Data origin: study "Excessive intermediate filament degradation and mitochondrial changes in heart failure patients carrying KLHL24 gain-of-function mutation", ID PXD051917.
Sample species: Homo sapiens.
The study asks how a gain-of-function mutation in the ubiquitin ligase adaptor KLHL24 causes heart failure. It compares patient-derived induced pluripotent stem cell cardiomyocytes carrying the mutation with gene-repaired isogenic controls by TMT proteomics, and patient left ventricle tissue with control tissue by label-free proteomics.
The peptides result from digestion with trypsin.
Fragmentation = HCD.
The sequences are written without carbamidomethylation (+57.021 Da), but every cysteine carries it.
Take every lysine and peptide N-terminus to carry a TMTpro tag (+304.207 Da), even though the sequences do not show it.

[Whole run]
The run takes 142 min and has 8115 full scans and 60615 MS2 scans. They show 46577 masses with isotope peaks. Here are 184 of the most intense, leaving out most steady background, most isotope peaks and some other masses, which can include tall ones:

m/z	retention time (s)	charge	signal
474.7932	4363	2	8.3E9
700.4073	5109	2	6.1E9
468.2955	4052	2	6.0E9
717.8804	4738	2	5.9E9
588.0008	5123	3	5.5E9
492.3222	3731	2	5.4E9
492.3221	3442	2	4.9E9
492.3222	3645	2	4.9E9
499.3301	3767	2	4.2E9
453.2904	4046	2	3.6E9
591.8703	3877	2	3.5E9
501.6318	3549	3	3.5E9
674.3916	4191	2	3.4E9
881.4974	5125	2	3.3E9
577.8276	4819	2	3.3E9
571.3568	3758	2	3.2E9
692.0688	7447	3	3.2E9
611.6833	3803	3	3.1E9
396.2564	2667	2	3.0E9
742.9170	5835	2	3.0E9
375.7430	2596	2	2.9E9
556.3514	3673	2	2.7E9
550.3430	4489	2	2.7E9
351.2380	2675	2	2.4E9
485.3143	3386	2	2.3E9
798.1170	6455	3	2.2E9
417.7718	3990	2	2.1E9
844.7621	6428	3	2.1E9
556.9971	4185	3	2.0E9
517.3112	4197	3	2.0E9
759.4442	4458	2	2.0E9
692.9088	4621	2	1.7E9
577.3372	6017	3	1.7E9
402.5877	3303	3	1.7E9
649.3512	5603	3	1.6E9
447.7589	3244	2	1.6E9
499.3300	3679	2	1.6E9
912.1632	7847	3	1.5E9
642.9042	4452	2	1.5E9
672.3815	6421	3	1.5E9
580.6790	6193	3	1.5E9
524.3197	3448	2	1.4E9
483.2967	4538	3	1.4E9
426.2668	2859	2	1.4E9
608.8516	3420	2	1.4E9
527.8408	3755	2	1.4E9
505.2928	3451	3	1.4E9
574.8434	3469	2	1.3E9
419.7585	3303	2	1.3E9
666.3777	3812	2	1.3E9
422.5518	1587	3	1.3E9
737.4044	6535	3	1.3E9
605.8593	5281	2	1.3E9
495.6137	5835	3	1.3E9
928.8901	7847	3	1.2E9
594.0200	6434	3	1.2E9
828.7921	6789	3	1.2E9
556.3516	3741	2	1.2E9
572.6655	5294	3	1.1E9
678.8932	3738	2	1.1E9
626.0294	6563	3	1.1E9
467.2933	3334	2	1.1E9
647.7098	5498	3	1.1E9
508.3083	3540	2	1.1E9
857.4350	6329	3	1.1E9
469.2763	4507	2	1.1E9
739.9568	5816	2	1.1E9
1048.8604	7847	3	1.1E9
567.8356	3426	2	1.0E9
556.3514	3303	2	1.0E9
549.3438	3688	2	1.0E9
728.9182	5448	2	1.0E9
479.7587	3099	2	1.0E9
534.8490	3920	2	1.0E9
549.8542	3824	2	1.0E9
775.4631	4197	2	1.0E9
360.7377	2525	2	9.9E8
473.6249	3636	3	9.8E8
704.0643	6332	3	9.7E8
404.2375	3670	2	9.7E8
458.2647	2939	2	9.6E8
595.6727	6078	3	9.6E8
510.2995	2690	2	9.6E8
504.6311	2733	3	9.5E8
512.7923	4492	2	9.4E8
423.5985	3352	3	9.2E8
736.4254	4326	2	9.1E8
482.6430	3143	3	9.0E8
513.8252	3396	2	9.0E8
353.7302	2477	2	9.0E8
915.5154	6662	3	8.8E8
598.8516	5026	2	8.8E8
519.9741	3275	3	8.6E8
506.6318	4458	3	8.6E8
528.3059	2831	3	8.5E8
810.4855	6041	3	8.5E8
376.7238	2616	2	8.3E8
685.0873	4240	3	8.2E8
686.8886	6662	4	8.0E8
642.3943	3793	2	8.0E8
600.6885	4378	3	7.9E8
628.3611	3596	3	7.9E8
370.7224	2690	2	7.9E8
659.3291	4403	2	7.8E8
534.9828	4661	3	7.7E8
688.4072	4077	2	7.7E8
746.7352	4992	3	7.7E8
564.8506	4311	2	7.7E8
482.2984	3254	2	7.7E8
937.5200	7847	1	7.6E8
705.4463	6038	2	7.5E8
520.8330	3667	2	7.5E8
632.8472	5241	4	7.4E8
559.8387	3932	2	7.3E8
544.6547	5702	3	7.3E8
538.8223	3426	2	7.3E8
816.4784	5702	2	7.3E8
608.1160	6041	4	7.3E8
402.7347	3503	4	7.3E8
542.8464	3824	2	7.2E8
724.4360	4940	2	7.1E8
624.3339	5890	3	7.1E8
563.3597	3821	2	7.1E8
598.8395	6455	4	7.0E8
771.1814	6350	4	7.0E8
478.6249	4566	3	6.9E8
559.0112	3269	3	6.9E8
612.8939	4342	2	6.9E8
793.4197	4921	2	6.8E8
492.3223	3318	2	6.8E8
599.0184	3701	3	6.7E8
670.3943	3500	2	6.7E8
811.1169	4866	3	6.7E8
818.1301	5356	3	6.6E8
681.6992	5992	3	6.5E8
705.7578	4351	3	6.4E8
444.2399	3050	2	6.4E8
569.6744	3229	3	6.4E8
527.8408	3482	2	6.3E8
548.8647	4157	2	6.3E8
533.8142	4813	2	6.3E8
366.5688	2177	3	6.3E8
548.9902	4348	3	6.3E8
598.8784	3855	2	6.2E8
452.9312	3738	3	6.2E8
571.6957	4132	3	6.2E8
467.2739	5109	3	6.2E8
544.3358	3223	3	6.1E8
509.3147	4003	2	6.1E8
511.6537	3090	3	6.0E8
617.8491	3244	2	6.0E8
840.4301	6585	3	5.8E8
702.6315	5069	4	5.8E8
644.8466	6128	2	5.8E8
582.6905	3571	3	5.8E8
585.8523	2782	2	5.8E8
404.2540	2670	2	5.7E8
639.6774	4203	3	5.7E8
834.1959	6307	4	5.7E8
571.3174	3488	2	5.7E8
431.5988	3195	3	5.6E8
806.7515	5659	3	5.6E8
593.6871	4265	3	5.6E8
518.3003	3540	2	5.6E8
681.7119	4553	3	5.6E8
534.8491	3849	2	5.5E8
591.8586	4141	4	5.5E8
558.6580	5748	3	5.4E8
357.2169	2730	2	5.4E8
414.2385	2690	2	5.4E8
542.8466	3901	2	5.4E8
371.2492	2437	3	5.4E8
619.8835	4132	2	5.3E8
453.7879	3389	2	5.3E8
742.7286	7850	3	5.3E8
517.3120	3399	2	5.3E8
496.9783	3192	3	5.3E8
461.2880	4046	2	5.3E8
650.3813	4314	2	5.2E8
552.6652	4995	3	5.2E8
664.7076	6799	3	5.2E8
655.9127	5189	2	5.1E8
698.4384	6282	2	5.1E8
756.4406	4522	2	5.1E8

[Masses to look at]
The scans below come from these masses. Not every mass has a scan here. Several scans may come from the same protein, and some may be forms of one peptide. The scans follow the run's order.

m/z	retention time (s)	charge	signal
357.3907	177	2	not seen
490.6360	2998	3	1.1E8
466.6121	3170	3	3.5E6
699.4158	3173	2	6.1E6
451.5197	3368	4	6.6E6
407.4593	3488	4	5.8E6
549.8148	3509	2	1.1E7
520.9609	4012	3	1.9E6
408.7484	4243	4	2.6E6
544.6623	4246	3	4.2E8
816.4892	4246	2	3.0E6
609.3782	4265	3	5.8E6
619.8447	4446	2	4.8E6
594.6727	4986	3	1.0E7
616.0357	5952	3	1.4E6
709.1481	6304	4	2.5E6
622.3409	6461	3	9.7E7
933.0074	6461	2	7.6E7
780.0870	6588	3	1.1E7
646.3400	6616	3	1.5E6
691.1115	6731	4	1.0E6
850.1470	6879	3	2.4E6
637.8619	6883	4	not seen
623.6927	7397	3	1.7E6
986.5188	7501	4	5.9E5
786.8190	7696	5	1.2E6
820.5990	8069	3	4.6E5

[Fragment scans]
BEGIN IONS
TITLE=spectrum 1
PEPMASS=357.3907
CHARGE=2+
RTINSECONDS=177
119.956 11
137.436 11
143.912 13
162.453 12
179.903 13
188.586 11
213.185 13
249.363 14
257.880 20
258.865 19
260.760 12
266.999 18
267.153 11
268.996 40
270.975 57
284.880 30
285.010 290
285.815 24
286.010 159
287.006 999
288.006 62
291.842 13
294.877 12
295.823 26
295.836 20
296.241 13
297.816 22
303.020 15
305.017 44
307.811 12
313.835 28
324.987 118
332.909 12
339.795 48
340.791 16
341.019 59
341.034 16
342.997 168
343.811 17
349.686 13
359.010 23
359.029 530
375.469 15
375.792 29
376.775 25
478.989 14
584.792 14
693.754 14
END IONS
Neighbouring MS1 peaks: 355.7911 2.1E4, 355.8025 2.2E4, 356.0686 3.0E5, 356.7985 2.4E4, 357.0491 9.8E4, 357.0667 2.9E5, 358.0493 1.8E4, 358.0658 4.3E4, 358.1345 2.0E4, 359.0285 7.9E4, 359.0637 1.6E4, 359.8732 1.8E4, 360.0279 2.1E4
Likeliest peptide: unknown

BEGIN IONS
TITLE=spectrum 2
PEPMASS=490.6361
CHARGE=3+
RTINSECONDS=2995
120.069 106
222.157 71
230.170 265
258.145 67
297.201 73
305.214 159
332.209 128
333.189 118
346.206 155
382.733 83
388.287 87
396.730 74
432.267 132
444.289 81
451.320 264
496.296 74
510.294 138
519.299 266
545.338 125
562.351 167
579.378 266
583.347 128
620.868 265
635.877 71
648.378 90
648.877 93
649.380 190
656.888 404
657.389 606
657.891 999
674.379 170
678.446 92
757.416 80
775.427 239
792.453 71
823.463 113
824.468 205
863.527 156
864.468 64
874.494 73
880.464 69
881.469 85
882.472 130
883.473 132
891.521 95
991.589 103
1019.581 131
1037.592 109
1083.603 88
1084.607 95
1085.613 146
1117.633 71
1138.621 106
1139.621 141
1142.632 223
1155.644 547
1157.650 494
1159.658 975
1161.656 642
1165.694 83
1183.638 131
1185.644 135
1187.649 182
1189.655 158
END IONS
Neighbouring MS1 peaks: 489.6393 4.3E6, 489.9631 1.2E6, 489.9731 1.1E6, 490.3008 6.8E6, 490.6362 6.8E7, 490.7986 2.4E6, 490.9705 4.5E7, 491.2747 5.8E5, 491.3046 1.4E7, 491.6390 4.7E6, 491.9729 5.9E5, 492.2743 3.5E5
Likeliest peptide: TRETVQK
Confidence in the match: toss-up
Competing matches: RTETVQK (long shot)
The evidence is split between these peptides.
Labelled peaks (best match): y1 = 451.320 | y2 = 579.378 | y3 = 678.446 | b3++ = 346.206 | b4 = 792.453 | b4++ = 396.730 | b5 = 891.521 | b6 = 1019.581 | b6++ = 510.294 | y2-NH3 = 562.351 | b2-NH3 = 545.338 | b3-NH3 = 674.379 | b4-NH3 = 775.427 | b5-NH3 = 874.494 | a5 = 863.527 | a6 = 991.589 | tag ion = 305.214

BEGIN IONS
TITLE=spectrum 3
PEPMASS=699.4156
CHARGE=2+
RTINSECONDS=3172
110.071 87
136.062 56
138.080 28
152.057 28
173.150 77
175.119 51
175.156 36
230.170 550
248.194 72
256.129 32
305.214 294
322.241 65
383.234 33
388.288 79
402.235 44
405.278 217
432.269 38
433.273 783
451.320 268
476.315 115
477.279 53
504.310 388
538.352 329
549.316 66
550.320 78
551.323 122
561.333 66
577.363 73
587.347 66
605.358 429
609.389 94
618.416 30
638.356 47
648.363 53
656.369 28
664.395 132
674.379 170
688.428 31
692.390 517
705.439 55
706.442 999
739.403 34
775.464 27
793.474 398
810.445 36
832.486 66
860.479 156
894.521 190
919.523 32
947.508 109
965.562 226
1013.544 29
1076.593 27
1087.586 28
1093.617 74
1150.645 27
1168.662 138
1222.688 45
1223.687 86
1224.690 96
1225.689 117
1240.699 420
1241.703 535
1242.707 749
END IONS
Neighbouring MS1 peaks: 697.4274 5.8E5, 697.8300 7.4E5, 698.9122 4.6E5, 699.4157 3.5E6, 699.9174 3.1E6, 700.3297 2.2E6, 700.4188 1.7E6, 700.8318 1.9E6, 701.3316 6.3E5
Likeliest peptide: QATSPASK
Confidence in the match: near certain
Labelled peaks: y1 = 451.320 | y2 = 538.352 | y3 = 609.389 | y4 = 706.442 | y5 = 793.474 | y6 = 894.521 | y7 = 965.562 | b1 = 433.273 | b2 = 504.310 | b3 = 605.358 | b4 = 692.390 | b6 = 860.479 | b7 = 947.508 | y4-H2O = 688.428 | y5-H2O = 775.464 | b3-H2O = 587.347 | b4-H2O = 674.379 | a1 = 405.278 | a2 = 476.315 | a3 = 577.363 | a4 = 664.395 | a6 = 832.486 | a7 = 919.523 | internal-SPA = 256.129 | tag ion = 305.214

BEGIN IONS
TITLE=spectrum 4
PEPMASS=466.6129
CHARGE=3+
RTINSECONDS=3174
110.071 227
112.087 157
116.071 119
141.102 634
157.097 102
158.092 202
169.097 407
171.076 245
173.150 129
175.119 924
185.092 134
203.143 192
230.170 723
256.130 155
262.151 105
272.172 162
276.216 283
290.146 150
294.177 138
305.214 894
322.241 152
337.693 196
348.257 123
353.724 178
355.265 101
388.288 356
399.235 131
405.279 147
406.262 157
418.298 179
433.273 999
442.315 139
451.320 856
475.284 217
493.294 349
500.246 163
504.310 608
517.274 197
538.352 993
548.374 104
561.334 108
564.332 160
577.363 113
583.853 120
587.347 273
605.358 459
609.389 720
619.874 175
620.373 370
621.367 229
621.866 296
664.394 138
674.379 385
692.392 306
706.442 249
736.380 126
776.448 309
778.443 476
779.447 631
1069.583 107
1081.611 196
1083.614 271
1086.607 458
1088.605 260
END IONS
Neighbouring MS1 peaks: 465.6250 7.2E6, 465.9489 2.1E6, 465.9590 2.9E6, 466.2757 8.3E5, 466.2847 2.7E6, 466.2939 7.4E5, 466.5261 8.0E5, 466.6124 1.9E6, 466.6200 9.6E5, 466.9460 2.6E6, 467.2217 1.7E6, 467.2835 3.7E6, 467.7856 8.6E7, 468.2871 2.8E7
Same neutral mass as scan 3, at another charge and at about the same time. The peaks in common include scan 3's b1, b2, b3, b4, y1, y2, y3 and y4.
Likeliest peptide: QATSPASK
Confidence in the match: near certain
Labelled peaks: y1 = 451.320 | y2 = 538.352 | y3 = 609.389 | y4 = 706.442 | y4++ = 353.724 | b1 = 433.273 | b2 = 504.310 | b3 = 605.358 | b4 = 692.392 | y5-NH3 = 776.448 | b3-H2O = 587.347 | b4-H2O = 674.379 | a1 = 405.279 | a3 = 577.363 | a4 = 664.394 | internal-SPA = 256.130 | tag ion = 305.214

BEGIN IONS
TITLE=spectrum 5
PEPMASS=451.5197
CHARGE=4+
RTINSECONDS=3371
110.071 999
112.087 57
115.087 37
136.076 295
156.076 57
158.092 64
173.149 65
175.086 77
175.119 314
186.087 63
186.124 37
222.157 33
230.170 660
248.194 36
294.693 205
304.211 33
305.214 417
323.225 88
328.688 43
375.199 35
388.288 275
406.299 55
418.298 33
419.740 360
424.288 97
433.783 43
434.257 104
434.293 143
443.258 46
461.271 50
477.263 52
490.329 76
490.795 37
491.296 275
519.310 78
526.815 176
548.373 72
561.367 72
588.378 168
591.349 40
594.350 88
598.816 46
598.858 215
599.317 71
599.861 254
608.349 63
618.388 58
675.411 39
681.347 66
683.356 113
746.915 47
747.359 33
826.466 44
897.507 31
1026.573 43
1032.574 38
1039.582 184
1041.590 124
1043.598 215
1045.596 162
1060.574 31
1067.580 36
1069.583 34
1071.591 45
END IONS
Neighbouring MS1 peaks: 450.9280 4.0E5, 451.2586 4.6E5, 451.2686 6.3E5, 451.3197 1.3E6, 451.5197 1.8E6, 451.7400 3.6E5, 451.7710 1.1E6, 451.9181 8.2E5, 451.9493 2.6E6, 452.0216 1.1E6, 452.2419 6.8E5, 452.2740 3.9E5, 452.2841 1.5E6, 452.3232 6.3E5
Likeliest peptide: EKDAYHK
Confidence in the match: very likely
Labelled peaks: y2 = 588.378 | y2++ = 294.693 | b1 = 434.257 | b2++ = 433.783 | b3++ = 491.296 | b4++ = 526.815 | b5++ = 608.349 | y1-NH3 = 434.293 | imm H = 110.071 | imm Y = 136.076 | tag ion = 305.214

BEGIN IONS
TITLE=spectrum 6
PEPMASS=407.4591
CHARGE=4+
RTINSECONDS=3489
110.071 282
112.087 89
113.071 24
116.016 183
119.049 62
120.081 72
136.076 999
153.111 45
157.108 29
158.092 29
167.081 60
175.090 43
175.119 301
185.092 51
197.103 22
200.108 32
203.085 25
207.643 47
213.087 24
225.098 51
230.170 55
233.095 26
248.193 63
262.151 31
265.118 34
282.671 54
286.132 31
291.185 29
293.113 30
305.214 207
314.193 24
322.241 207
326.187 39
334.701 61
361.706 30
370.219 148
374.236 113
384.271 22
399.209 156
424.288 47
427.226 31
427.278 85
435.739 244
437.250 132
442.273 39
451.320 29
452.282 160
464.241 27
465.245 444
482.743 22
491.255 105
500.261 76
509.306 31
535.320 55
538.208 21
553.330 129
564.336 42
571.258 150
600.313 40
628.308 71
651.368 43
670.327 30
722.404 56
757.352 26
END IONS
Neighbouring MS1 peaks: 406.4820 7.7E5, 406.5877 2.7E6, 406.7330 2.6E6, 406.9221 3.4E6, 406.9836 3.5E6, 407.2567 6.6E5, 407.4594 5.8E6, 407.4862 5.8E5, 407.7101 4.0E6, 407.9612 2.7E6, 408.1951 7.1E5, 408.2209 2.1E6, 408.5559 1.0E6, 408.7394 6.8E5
Likeliest peptide: CYEMASHLRR
Confidence in the match: near certain
Labelled peaks: y1 = 175.119 | y4++ = 291.185 | y5++ = 334.701 | y6++ = 370.219 | y7++ = 435.739 | y8++ = 500.261 | b1 = 465.245 | b2 = 628.308 | b3 = 757.352 | y1-H2O = 157.108 | y1-NH3 = 158.092 | y2-NH3 = 314.193 | y3-NH3 = 427.278 | y4-NH3 = 564.336 | y4-NH3++ = 282.671 | y5-NH3 = 651.368 | y5-NH3++ = 326.187 | y6-NH3 = 722.404 | y6-NH3++ = 361.706 | y7-NH3++ = 427.226 | y8-H2O++ = 491.255 | a1 = 437.250 | a2 = 600.313 | internal-MA-CO = 175.090 | internal-SH-CO = 197.103 | internal-MA = 203.085 | internal-SH = 225.098 | internal-YE-CO = 265.118 | internal-YE = 293.113 | imm H = 110.071 | imm R-NH3 = 112.087 | imm Y = 136.076 | tag ion = 305.214

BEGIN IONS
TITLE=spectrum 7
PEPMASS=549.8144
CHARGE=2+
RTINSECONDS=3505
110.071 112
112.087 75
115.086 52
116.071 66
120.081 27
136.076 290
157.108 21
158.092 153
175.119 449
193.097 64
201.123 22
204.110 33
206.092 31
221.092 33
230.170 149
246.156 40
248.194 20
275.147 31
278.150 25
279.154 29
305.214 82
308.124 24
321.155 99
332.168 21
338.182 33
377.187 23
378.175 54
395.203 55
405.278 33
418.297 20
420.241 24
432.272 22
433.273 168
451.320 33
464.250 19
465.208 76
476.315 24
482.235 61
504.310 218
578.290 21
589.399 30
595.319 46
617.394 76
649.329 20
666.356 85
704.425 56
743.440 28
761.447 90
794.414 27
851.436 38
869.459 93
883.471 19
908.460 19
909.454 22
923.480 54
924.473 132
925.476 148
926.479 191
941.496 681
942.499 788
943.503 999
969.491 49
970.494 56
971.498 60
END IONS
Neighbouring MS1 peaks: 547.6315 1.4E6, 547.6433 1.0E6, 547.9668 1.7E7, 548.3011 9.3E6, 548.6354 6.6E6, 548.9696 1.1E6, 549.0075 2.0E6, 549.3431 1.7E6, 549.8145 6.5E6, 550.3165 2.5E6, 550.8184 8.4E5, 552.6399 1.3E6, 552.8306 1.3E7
Likeliest peptide: QALSGYR
Confidence in the match: near certain
Labelled peaks: y1 = 175.119 | y2 = 338.182 | y3 = 395.203 | y4 = 482.235 | y5 = 595.319 | y6 = 666.356 | b1 = 433.273 | b2 = 504.310 | b3 = 617.394 | b4 = 704.425 | b5 = 761.447 | y1-H2O = 157.108 | y1-NH3 = 158.092 | y2-NH3 = 321.155 | y3-NH3 = 378.175 | y4-NH3 = 465.208 | y5-NH3 = 578.290 | y6-NH3 = 649.329 | b5-H2O = 743.440 | a1 = 405.278 | a2 = 476.315 | a3 = 589.399 | internal-SGY = 308.124 | imm R-NH3 = 112.087 | imm Y = 136.076 | tag ion = 305.214

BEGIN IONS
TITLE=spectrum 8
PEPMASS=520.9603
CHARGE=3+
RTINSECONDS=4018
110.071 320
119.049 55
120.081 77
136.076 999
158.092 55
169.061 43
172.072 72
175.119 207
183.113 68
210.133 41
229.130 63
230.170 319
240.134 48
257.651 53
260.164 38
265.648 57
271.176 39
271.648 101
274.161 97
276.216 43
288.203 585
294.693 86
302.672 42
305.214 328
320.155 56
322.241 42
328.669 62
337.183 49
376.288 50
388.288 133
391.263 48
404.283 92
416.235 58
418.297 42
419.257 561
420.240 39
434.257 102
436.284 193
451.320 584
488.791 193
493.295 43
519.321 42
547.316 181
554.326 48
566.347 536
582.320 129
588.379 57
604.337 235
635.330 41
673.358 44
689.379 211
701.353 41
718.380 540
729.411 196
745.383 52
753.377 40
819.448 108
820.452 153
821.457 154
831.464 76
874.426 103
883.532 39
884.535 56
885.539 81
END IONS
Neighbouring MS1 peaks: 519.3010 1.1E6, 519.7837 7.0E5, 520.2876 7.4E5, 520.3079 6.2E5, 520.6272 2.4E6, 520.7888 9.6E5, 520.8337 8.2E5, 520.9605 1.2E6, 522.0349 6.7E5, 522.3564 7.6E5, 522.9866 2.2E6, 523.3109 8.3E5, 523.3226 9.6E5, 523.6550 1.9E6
Likeliest peptide: NQGNLYDK isolated at M+1
Confidence in the match: very likely
Competing matches: NYYEVHK (long shot)
The evidence is split between these peptides.
Labelled peaks (best match): y1 = 451.320 | y2 = 566.347 | y3 = 729.411 | b1 = 419.257 | b2 = 547.316 | b3 = 604.337 | b4 = 718.380 | b5 = 831.464 | b4-NH3 = 701.353 | a1 = 391.263 | a2 = 519.321 | internal-GN = 172.072 | imm Y = 136.076 | tag ion = 305.214

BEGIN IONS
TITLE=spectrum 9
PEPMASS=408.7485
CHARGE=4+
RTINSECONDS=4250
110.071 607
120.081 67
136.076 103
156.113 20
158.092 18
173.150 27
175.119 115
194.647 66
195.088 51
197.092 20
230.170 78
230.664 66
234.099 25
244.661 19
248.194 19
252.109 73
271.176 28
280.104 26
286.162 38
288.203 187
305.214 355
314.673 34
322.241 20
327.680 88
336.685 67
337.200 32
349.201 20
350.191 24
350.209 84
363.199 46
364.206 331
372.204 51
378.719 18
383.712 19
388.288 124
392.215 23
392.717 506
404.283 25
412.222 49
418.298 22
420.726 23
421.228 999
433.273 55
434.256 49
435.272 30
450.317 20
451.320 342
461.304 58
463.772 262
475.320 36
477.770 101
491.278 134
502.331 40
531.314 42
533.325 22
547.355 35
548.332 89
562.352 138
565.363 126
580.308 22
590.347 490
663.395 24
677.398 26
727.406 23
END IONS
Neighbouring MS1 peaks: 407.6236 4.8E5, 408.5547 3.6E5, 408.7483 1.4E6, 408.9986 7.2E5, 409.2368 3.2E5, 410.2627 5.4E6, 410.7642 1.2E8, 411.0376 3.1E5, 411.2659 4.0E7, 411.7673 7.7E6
Likeliest peptide: EGVHGGLINK
Confidence in the match: near certain
Labelled peaks: y1 = 451.320 | y2 = 565.363 | b1 = 434.256 | b2 = 491.278 | b3 = 590.347 | b4 = 727.406 | b4++ = 364.206 | b5++ = 392.717 | b6++ = 421.228 | b7++ = 477.770 | y2-H2O = 547.355 | y2-NH3 = 548.332 | b5-H2O++ = 383.712 | b6-H2O++ = 412.222 | a3 = 562.352 | internal-HG = 195.088 | internal-HGG = 252.109 | imm H = 110.071 | tag ion = 305.214

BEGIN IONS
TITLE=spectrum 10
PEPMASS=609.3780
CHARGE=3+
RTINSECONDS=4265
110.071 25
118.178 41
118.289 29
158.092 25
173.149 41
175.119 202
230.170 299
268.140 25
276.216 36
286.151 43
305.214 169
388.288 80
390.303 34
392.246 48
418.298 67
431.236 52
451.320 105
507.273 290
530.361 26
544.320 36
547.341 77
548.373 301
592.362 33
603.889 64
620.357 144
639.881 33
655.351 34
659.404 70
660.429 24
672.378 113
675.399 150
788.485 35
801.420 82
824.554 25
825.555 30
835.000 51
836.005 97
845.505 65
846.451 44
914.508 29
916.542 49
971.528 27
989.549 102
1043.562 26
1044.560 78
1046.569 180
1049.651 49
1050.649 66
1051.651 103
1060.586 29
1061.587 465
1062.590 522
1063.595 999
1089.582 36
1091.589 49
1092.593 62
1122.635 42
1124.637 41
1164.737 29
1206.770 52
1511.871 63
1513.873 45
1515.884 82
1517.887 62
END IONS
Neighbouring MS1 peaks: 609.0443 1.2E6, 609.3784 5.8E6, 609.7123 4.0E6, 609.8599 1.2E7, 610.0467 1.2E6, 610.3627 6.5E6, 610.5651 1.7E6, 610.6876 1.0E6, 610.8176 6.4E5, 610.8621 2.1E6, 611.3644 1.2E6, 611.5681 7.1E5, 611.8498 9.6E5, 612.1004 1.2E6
Likeliest peptide: SDIPEKPK
Confidence in the match: near certain
Labelled peaks: y1 = 451.320 | y2 = 548.373 | y5 = 1206.770 | y5++ = 603.889 | y6++ = 660.429 | b1 = 392.246 | b2 = 507.273 | b3 = 620.357 | b5 = 846.451 | b6++ = 639.881 | y2-H2O = 530.361 | a3 = 592.362 | tag ion = 305.214
Likely interfering peptide: LEQLGAQR [z=2] - y1 = 175.119 | y4 = 431.236 | y5 = 544.320 | b2 = 547.341 | y6 = 672.378 | b3 = 675.399 | b4 = 788.485 | y7 = 801.420 | b5 = 845.505 | b6 = 916.542

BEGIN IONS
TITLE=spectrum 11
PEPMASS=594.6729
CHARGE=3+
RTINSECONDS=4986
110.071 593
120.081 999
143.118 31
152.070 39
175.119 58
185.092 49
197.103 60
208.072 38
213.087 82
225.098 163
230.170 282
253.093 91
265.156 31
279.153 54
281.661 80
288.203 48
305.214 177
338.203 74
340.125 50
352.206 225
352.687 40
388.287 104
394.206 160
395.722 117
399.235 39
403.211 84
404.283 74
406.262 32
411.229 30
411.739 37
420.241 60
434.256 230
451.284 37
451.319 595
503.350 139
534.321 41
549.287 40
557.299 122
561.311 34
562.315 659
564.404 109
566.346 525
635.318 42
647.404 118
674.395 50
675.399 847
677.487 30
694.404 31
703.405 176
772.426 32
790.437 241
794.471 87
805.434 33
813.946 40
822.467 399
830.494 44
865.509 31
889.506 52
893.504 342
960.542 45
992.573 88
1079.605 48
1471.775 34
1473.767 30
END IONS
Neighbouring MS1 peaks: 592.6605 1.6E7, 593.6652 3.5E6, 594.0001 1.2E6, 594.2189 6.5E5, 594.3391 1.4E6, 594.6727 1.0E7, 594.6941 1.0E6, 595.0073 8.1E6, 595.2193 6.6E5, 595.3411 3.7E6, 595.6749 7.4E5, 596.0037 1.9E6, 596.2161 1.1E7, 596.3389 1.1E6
Likeliest peptide: EQLFAVSHDK
Confidence in the match: near certain
Labelled peaks: y1 = 451.319 | y2 = 566.346 | y3 = 703.405 | y3++ = 352.206 | y4 = 790.437 | y4++ = 395.722 | y5 = 889.506 | y6 = 960.542 | b1 = 434.256 | b2 = 562.315 | b3 = 675.399 | b4 = 822.467 | b5 = 893.504 | b6 = 992.573 | b7 = 1079.605 | y4-H2O = 772.426 | b4-NH3 = 805.434 | a1 = 406.262 | a2 = 534.321 | a3 = 647.404 | a4 = 794.471 | a5 = 865.509 | internal-SH-CO = 197.103 | internal-SH = 225.098 | internal-HD = 253.093 | internal-SHD = 340.125 | imm H = 110.071 | imm F = 120.081 | tag ion = 305.214

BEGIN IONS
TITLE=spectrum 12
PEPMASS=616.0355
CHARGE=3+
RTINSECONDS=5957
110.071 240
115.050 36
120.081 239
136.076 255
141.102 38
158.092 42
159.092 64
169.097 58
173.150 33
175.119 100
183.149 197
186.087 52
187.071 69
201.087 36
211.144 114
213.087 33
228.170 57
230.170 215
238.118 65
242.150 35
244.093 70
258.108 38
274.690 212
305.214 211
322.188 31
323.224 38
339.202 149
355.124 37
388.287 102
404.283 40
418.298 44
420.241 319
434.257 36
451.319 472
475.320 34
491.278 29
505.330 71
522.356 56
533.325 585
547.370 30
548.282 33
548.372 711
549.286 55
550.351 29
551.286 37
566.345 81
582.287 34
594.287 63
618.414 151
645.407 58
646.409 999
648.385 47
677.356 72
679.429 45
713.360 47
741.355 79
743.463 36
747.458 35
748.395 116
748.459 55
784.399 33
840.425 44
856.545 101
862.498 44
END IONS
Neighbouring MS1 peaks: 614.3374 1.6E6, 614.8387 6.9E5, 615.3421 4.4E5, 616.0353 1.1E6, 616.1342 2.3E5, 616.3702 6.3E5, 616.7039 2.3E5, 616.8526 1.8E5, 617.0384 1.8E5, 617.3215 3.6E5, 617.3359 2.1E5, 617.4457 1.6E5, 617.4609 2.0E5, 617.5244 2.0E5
Likeliest peptide: DLIPLQGGEAPK
Confidence in the match: near certain
Labelled peaks: y1 = 451.319 | y2 = 548.372 | y2++ = 274.690 | y6 = 862.498 | b1 = 420.241 | b2 = 533.325 | b3 = 646.409 | b4 = 743.463 | b5 = 856.545 | y10-H2O++ = 648.385 | a2 = 505.330 | a3 = 618.414 | internal-GG = 115.050 | internal-AP-CO = 141.102 | internal-QG-CO = 158.092 | internal-AP = 169.097 | internal-IP-CO = 183.149 | internal-QG = 186.087 | internal-GE = 187.071 | internal-EA = 201.087 | internal-IP = 211.144 | internal-LQ = 242.150 | internal-GGE = 244.093 | internal-GEA = 258.108 | internal-PLQ = 339.202 | internal-PLQGGE = 582.287 | tag ion = 305.214

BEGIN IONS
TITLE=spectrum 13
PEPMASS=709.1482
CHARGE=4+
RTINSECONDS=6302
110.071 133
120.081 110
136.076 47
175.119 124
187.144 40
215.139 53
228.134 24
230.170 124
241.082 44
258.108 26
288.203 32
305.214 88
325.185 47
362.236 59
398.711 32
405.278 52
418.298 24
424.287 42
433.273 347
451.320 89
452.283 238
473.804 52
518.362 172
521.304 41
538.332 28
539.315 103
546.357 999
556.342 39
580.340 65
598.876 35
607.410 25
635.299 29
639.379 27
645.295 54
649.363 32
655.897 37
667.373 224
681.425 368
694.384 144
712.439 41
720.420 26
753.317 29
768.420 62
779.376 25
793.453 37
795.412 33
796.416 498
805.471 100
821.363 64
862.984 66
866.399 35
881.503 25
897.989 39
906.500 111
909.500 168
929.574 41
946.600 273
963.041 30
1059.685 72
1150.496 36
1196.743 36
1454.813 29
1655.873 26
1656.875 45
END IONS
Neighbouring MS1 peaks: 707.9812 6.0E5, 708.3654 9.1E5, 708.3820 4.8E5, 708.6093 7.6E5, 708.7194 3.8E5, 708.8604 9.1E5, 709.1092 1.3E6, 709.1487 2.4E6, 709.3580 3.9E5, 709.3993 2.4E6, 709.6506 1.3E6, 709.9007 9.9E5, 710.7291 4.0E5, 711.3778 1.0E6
Likeliest peptide: FSQELLSN[Deamidated]GELNHLPLKER
Confidence in the match: near certain
Labelled peaks: y1 = 175.119 | y5 = 946.600 | y5++ = 473.804 | y6 = 1059.685 | y7 = 1196.743 | y7++ = 598.876 | y8++ = 655.897 | y9++ = 712.439 | y11++ = 805.471 | y12++ = 862.984 | y13++ = 906.500 | y14++ = 963.041 | b1 = 452.283 | b2 = 539.315 | b3 = 667.373 | b4 = 796.416 | b5 = 909.500 | y5-NH3 = 929.574 | y13-NH3++ = 897.989 | b2-H2O = 521.304 | b3-H2O = 649.363 | a1 = 424.287 | a3 = 639.379 | a4 = 768.420 | a5 = 881.503 | internal-LN = 228.134 | internal-QE = 258.108 | imm H = 110.071 | imm F = 120.081 | tag ion = 305.214

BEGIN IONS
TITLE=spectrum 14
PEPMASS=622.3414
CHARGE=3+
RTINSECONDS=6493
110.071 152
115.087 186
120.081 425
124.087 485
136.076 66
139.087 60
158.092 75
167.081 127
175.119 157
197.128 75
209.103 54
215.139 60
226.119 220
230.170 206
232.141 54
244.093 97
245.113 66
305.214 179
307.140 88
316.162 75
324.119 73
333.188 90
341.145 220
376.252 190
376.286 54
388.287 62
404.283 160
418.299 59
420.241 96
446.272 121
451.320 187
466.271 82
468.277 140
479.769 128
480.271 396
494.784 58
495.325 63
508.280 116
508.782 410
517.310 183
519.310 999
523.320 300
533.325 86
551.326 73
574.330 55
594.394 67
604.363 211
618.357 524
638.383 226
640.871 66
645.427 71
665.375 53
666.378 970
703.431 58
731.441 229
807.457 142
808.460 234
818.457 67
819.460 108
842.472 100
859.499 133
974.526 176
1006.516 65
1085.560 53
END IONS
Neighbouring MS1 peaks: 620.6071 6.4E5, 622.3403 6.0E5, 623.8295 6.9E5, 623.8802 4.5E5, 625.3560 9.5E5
Likeliest peptide: VDFPQDQLTALTGR
Confidence in the match: near certain
Labelled peaks: y1 = 175.119 | y2 = 232.141 | y3 = 333.188 | y4 = 446.272 | y5 = 517.310 | y6 = 618.357 | y7 = 731.441 | y8 = 859.499 | y9 = 974.526 | b1 = 404.283 | b2 = 519.310 | b3 = 666.378 | b6 = 1006.516 | y1-NH3 = 158.092 | y3-NH3 = 316.162 | y8-NH3 = 842.472 | y10-NH3 = 1085.560 | a1 = 376.286 | a3 = 638.383 | internal-LT-H2O = 197.128 | internal-LT = 215.139 | internal-PQ = 226.119 | internal-QD = 244.093 | internal-PQD = 341.145 | imm F = 120.081 | tag ion = 305.214

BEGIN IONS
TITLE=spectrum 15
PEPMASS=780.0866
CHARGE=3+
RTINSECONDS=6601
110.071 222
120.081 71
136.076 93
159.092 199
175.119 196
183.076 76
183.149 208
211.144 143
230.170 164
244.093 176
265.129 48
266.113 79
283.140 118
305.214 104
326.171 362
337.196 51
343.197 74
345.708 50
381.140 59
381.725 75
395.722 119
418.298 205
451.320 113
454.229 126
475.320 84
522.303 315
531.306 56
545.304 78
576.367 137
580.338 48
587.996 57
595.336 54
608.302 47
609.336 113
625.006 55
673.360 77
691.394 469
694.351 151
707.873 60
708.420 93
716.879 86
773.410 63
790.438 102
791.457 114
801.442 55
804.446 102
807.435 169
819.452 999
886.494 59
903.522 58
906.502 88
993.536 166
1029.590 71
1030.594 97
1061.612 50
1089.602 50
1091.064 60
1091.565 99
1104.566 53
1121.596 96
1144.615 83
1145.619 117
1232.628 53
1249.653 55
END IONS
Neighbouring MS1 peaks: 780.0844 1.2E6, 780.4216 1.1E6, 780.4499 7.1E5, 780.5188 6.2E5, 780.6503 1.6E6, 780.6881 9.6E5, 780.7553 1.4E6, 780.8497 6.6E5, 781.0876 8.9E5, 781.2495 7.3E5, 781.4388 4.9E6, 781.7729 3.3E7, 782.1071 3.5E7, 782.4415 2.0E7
Likeliest peptide: RAEEIWQQSVIGDYLAR
Confidence in the match: near certain
Labelled peaks: y1 = 175.119 | y4 = 522.303 | y6 = 694.351 | y7 = 807.435 | y8 = 906.502 | y9 = 993.536 | y10 = 1121.596 | y11 = 1249.653 | b4 = 790.438 | b4++ = 395.722 | b5 = 903.522 | b6 = 1089.602 | b6++ = 545.304 | b7++ = 609.336 | b8++ = 673.360 | b9++ = 716.879 | y10-NH3 = 1104.566 | y11-NH3 = 1232.628 | b4-NH3 = 773.410 | b5-NH3 = 886.494 | b9-H2O++ = 707.873 | a6 = 1061.612 | imm Y = 136.076 | imm W = 159.092 | tag ion = 305.214

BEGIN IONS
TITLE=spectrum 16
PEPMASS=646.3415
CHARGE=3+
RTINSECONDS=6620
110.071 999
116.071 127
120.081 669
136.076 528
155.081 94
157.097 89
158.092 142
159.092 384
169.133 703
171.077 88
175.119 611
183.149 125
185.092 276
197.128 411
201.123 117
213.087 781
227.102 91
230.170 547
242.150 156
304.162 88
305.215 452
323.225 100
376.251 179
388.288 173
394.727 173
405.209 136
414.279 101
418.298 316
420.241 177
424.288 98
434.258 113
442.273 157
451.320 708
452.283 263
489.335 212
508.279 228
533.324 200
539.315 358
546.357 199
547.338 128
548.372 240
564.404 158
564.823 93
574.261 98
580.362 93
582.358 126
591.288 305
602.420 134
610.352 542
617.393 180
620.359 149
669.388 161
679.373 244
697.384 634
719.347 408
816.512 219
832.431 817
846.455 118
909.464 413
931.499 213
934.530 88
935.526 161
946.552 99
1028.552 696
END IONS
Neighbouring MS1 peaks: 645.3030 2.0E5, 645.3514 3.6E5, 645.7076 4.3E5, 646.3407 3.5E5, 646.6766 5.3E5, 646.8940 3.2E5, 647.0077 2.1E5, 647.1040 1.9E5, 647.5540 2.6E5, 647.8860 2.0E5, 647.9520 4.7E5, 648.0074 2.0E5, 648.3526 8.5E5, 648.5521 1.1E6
Likeliest peptide: FSASPDPVLQWTER
Confidence in the match: near certain
Labelled peaks: y1 = 175.119 | y2 = 304.162 | y3 = 405.209 | y4 = 591.288 | y5 = 719.347 | y6 = 832.431 | y7 = 931.499 | y8 = 1028.552 | b1 = 452.283 | b2 = 539.315 | b3 = 610.352 | b4 = 697.384 | b6 = 909.464 | y1-NH3 = 158.092 | y4-NH3 = 574.261 | b4-H2O = 679.373 | a1 = 424.288 | a3 = 582.358 | a4 = 669.388 | internal-SP-CO = 157.097 | internal-PV-CO = 169.133 | internal-SP = 185.092 | internal-PV = 197.128 | internal-PD = 213.087 | internal-LQ = 242.150 | imm F = 120.081 | imm W = 159.092 | tag ion = 305.215

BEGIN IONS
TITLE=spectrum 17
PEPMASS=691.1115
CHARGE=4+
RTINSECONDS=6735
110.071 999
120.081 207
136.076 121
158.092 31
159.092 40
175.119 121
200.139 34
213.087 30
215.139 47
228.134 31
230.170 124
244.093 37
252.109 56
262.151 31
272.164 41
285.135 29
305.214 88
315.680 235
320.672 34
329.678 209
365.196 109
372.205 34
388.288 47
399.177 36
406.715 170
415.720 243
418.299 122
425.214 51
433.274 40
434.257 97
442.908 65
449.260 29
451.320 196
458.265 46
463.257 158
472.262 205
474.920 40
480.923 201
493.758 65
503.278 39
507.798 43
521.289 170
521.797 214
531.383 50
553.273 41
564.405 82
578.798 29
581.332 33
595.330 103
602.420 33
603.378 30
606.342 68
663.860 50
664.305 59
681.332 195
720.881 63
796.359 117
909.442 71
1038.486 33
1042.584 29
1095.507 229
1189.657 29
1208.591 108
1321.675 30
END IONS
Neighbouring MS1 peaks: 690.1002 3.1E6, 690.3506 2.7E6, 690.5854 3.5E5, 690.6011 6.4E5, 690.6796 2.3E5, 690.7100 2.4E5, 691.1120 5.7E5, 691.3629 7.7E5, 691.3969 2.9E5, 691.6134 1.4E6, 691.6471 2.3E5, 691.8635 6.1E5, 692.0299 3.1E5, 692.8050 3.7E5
Likeliest peptide: ESHATLVFHNLLGEIDQQYSR
Confidence in the match: near certain
Labelled peaks: y1 = 175.119 | y2 = 262.151 | y3 = 425.214 | y4 = 553.273 | y5 = 681.332 | y6 = 796.359 | y7 = 909.442 | y8 = 1038.486 | y9 = 1095.507 | y10 = 1208.591 | y11 = 1321.675 | b1 = 434.257 | b2 = 521.289 | b3++ = 329.678 | b4++ = 365.196 | b5++ = 415.720 | b6++ = 472.262 | b7 = 1042.584 | b7++ = 521.797 | b8 = 1189.657 | b8++ = 595.330 | b9++ = 663.860 | b9+++ = 442.908 | b10++ = 720.881 | b10+++ = 480.923 | y1-NH3 = 158.092 | y5-NH3 = 664.305 | b2-H2O = 503.278 | b3-H2O++ = 320.672 | b5-H2O++ = 406.715 | b6-H2O++ = 463.257 | internal-NL-CO = 200.139 | internal-TL = 215.139 | internal-NL = 228.134 | internal-DQ = 244.093 | internal-HN = 252.109 | internal-FH = 285.135 | internal-FHN = 399.177 | imm H = 110.071 | imm F = 120.081 | imm Y = 136.076 | tag ion = 305.214

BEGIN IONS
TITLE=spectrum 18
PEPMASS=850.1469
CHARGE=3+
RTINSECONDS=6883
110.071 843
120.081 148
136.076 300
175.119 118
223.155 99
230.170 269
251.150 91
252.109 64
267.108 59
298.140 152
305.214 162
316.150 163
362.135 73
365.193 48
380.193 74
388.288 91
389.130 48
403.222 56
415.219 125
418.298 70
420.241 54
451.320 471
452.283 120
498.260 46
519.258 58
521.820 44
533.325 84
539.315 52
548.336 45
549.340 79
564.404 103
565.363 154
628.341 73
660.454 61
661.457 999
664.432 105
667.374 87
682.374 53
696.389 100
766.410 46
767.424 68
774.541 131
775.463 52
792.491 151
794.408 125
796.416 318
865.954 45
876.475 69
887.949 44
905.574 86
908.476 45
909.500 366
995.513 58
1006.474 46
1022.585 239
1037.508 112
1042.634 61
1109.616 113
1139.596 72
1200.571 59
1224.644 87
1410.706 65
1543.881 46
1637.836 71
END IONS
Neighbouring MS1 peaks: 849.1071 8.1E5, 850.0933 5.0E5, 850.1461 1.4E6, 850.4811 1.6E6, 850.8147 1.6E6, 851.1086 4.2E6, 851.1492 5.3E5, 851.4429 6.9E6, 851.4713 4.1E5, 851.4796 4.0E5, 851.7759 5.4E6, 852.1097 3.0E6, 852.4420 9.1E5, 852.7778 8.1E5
Relative to scan 13, the neutral mass is about 285.14 Da lighter. Recurring here: scan 13's b1, b2, b3, b4 and b5. Shifted by that mass: that scan's y5 to 661.457 (y3 here), y6 to 774.541 (y4 here).
Likeliest peptide: FSQELLSN[Deamidated]GELNHLPLK
Confidence in the match: near certain
Labelled peaks: y1 = 451.320 | y2 = 564.404 | y3 = 661.457 | y4 = 774.541 | b1 = 452.283 | b2 = 539.315 | b3 = 667.374 | b4 = 796.416 | b5 = 909.500 | b6 = 1022.585 | b7 = 1109.616 | b8 = 1224.644 | b10 = 1410.706 | b12 = 1637.836 | b13++ = 887.949 | internal-HL-CO = 223.155 | internal-HL = 251.150 | internal-NH = 252.109 | internal-LSN[Deamidated]-H2O = 298.140 | internal-LSN[Deamidated] = 316.150 | internal-LNH = 365.193 | internal-SN[Deamidated]GE = 389.130 | imm H = 110.071 | imm F = 120.081 | tag ion = 305.214

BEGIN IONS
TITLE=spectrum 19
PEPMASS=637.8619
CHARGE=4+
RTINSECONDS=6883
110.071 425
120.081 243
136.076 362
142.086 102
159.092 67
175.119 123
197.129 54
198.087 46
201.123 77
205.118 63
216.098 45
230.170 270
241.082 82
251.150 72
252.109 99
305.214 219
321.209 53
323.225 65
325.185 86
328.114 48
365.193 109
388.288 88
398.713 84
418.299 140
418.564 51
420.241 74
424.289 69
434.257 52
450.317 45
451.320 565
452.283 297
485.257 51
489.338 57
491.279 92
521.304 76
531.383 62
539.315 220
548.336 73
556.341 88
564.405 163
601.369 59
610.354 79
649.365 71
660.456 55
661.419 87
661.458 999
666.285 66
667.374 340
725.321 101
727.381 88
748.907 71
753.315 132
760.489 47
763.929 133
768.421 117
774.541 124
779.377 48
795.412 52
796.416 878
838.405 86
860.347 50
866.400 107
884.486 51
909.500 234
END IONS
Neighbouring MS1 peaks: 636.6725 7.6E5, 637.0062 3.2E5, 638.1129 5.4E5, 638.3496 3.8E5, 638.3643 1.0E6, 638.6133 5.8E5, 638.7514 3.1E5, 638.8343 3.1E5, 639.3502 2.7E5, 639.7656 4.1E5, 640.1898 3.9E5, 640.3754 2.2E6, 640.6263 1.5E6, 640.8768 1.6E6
Same neutral mass as scan 18, in a different charge state and at about the same time. Recurring here: that scan's b2, b3, b4, b5, y1, y2, y3 and y4.
Likeliest peptide: FSQELLSN[Deamidated]GELNHLPLK
Confidence in the match: likely
Competing matches: FSQELLSNGELN[Deamidated]HLPLK (long shot)
The fragments leave the site open.
Labelled peaks (best match): y1 = 451.320 | y2 = 564.405 | y3 = 661.458 | y4 = 774.541 | y11++ = 763.929 | b1 = 452.283 | b2 = 539.315 | b3 = 667.374 | b4 = 796.416 | b5 = 909.500 | b2-H2O = 521.304 | b3-H2O = 649.365 | a1 = 424.289 | a4 = 768.421 | internal-SQ-H2O = 198.087 | internal-LS = 201.123 | internal-SQ = 216.098 | internal-HL = 251.150 | internal-NH = 252.109 | internal-LNH = 365.193 | imm H = 110.071 | imm F = 120.081 | tag ion = 305.214

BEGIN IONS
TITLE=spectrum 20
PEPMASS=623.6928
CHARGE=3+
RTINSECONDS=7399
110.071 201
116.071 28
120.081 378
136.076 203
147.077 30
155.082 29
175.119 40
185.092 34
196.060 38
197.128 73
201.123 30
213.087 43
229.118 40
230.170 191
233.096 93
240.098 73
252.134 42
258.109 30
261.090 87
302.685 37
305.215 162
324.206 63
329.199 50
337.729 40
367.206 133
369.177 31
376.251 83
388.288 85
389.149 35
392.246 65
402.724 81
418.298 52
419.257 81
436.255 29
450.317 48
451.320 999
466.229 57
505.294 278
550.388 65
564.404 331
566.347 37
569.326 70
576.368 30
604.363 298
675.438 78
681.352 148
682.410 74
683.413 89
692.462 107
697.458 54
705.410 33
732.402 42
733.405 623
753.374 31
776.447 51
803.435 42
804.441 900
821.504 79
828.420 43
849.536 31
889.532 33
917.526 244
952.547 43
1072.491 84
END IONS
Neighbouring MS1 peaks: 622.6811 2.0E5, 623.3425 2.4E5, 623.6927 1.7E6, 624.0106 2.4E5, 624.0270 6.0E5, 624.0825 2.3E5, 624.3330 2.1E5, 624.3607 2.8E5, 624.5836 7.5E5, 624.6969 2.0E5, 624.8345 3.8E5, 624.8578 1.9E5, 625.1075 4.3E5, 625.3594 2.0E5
Likeliest peptide: AEVEAIMEQLK
Confidence in the match: near certain
Labelled peaks: y1 = 451.320 | y2 = 564.404 | y3 = 692.462 | y4 = 821.504 | y5 = 952.547 | b1 = 376.251 | b2 = 505.294 | b3 = 604.363 | b4 = 733.405 | b5 = 804.441 | b6 = 917.526 | y3-NH3 = 675.438 | a3 = 576.368 | a4 = 705.410 | a5 = 776.447 | a6 = 889.532 | internal-EV-CO = 201.123 | internal-EV = 229.118 | internal-ME-CO = 233.096 | internal-EQ-H2O = 240.098 | internal-EQ = 258.109 | internal-ME = 261.090 | internal-MEQ = 389.149 | tag ion = 305.215

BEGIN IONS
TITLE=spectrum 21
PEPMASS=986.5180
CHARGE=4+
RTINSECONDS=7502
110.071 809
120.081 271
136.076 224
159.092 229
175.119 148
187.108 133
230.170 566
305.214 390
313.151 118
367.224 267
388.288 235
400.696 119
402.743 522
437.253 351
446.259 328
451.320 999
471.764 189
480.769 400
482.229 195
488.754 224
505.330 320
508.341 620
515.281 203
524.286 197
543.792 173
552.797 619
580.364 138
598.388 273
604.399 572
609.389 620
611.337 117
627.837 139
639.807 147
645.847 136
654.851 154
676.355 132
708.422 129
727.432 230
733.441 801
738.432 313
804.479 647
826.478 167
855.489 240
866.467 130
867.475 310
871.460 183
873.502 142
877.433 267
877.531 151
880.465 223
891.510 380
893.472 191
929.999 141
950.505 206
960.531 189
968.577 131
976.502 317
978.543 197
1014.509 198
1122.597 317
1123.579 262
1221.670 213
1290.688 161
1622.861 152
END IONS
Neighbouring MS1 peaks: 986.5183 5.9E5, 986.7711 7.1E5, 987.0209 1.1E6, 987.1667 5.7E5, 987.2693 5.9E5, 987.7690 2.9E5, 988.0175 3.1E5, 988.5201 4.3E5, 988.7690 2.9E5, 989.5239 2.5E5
Likeliest peptide: SLVEASSSGVSVLSLCEKGDAMIM[Oxidation]EETGK
Confidence in the match: very likely
Labelled peaks: y1 = 451.320 | y2 = 508.341 | y3 = 609.389 | y4 = 738.432 | y5 = 867.475 | y6 = 1014.509 | b2 = 505.330 | b3 = 604.399 | b4 = 733.441 | b5 = 804.479 | b6 = 891.510 | b7 = 978.543 | b9 = 1122.597 | b10 = 1221.670 | y6-CH4SO = 950.505 | b6-H2O = 873.502 | b7-H2O = 960.531 | b11-H2O = 1290.688 | tag ion = 305.214

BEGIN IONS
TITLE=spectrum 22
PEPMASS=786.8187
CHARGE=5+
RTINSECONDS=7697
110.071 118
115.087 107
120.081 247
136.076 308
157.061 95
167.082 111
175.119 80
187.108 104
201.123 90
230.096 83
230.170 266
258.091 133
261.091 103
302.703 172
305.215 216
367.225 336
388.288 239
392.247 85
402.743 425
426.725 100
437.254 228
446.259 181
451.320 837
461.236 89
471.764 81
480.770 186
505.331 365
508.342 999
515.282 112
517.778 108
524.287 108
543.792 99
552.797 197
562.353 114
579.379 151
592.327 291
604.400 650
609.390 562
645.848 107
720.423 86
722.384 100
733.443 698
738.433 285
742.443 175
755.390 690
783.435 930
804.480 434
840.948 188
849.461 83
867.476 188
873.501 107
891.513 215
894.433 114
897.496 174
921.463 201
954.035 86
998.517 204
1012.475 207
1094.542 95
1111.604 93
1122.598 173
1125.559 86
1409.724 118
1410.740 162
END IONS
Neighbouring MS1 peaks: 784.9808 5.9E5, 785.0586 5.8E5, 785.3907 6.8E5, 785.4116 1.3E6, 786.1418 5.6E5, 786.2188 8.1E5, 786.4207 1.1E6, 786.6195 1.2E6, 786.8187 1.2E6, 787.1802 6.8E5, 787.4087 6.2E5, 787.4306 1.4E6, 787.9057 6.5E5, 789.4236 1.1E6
Likeliest peptide: SLVEASSSGVSVLSLCEKGDAMIMEETGK isolated at M+3
Confidence in the match: near certain
Labelled peaks: y1 = 451.320 | y2 = 508.342 | y3 = 609.390 | y4 = 738.433 | y5 = 867.476 | y6 = 998.517 | y7 = 1111.604 | b1 = 392.247 | b2 = 505.331 | b3 = 604.400 | b4 = 733.443 | b5 = 804.480 | b6 = 891.513 | b9 = 1122.598 | y4-H2O = 720.423 | y5-H2O = 849.461 | b6-H2O = 873.501 | internal-VS = 187.108 | internal-LS = 201.123 | internal-ME = 261.091 | internal-EK = 562.353 | internal-CEK = 722.384 | tag ion = 305.215

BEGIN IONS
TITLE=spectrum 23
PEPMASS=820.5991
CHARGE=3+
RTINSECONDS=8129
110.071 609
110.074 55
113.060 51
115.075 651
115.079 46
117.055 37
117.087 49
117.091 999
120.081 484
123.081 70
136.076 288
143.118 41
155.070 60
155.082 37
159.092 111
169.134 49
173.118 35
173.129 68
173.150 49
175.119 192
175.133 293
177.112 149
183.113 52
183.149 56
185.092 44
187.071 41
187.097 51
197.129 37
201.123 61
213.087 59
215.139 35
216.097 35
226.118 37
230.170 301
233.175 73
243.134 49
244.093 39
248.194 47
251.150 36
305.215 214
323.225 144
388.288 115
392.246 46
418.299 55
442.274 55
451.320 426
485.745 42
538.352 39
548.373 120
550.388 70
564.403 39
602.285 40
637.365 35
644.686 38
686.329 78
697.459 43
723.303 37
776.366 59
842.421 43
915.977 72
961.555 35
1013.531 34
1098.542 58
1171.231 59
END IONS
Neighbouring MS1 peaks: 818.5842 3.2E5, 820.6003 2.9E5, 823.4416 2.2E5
Likeliest peptide: unidentified

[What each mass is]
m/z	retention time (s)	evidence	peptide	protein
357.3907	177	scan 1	no label	-
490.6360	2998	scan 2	TRETVQK (only a guess)	-
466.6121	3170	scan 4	QATSPASK	UBTF
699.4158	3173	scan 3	QATSPASK	UBTF
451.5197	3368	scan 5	EKDAYHK	UBTF
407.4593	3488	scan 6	CYEMASHLRR	PFN1
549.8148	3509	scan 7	QALSGYR	PDCD6 (or a close relative)
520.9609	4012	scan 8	NQGNLYDK isolated at M+1	STT3B
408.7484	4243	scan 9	EGVHGGLINK	PFN1
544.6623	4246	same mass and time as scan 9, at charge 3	EGVHGGLINK	PFN1
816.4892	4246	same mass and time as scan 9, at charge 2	EGVHGGLINK	PFN1
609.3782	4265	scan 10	SDIPEKPK	UBTF
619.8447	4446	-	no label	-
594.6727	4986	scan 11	EQLFAVSHDK	PITRM1
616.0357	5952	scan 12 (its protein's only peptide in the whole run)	DLIPLQGGEAPK	SLC2A10 (rests on one peptide)
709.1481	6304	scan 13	FSQELLSN[Deamidated]GELNHLPLKER	UBTF
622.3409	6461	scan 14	VDFPQDQLTALTGR	MDH2
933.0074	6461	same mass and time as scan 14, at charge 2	VDFPQDQLTALTGR	MDH2
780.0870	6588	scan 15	RAEEIWQQSVIGDYLAR	UBTF
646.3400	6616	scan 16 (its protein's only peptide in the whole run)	FSASPDPVLQWTER	FBXO17 (rests on one peptide)
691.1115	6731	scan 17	ESHATLVFHNLLGEIDQQYSR	STAT3
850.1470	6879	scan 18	FSQELLSN[Deamidated]GELNHLPLK	UBTF
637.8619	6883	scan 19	FSQELLSN[Deamidated]GELNHLPLK (site uncertain)	UBTF
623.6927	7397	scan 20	AEVEAIMEQLK	ODF2
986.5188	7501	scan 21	SLVEASSSGVSVLSLCEKGDAMIM[Oxidation]EETGK	PA2G4
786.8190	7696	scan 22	SLVEASSSGVSVLSLCEKGDAMIMEETGK isolated at M+3	PA2G4
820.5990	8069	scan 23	no label	-

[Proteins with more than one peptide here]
- Scans 3, 4, 5, 10, 13, 15, 18 and 19: 6 peptides of Nucleolar transcription factor 1 (UBTF, P17480). These scans cover residues 193-200, 339-345, 386-393, 487-503 and 578-596 of its 764 residues.
- Scans 6 and 9: 2 peptides of Profilin-1 (PFN1, P07737). These scans cover residues 117-126 and 128-137 of its 140 residues.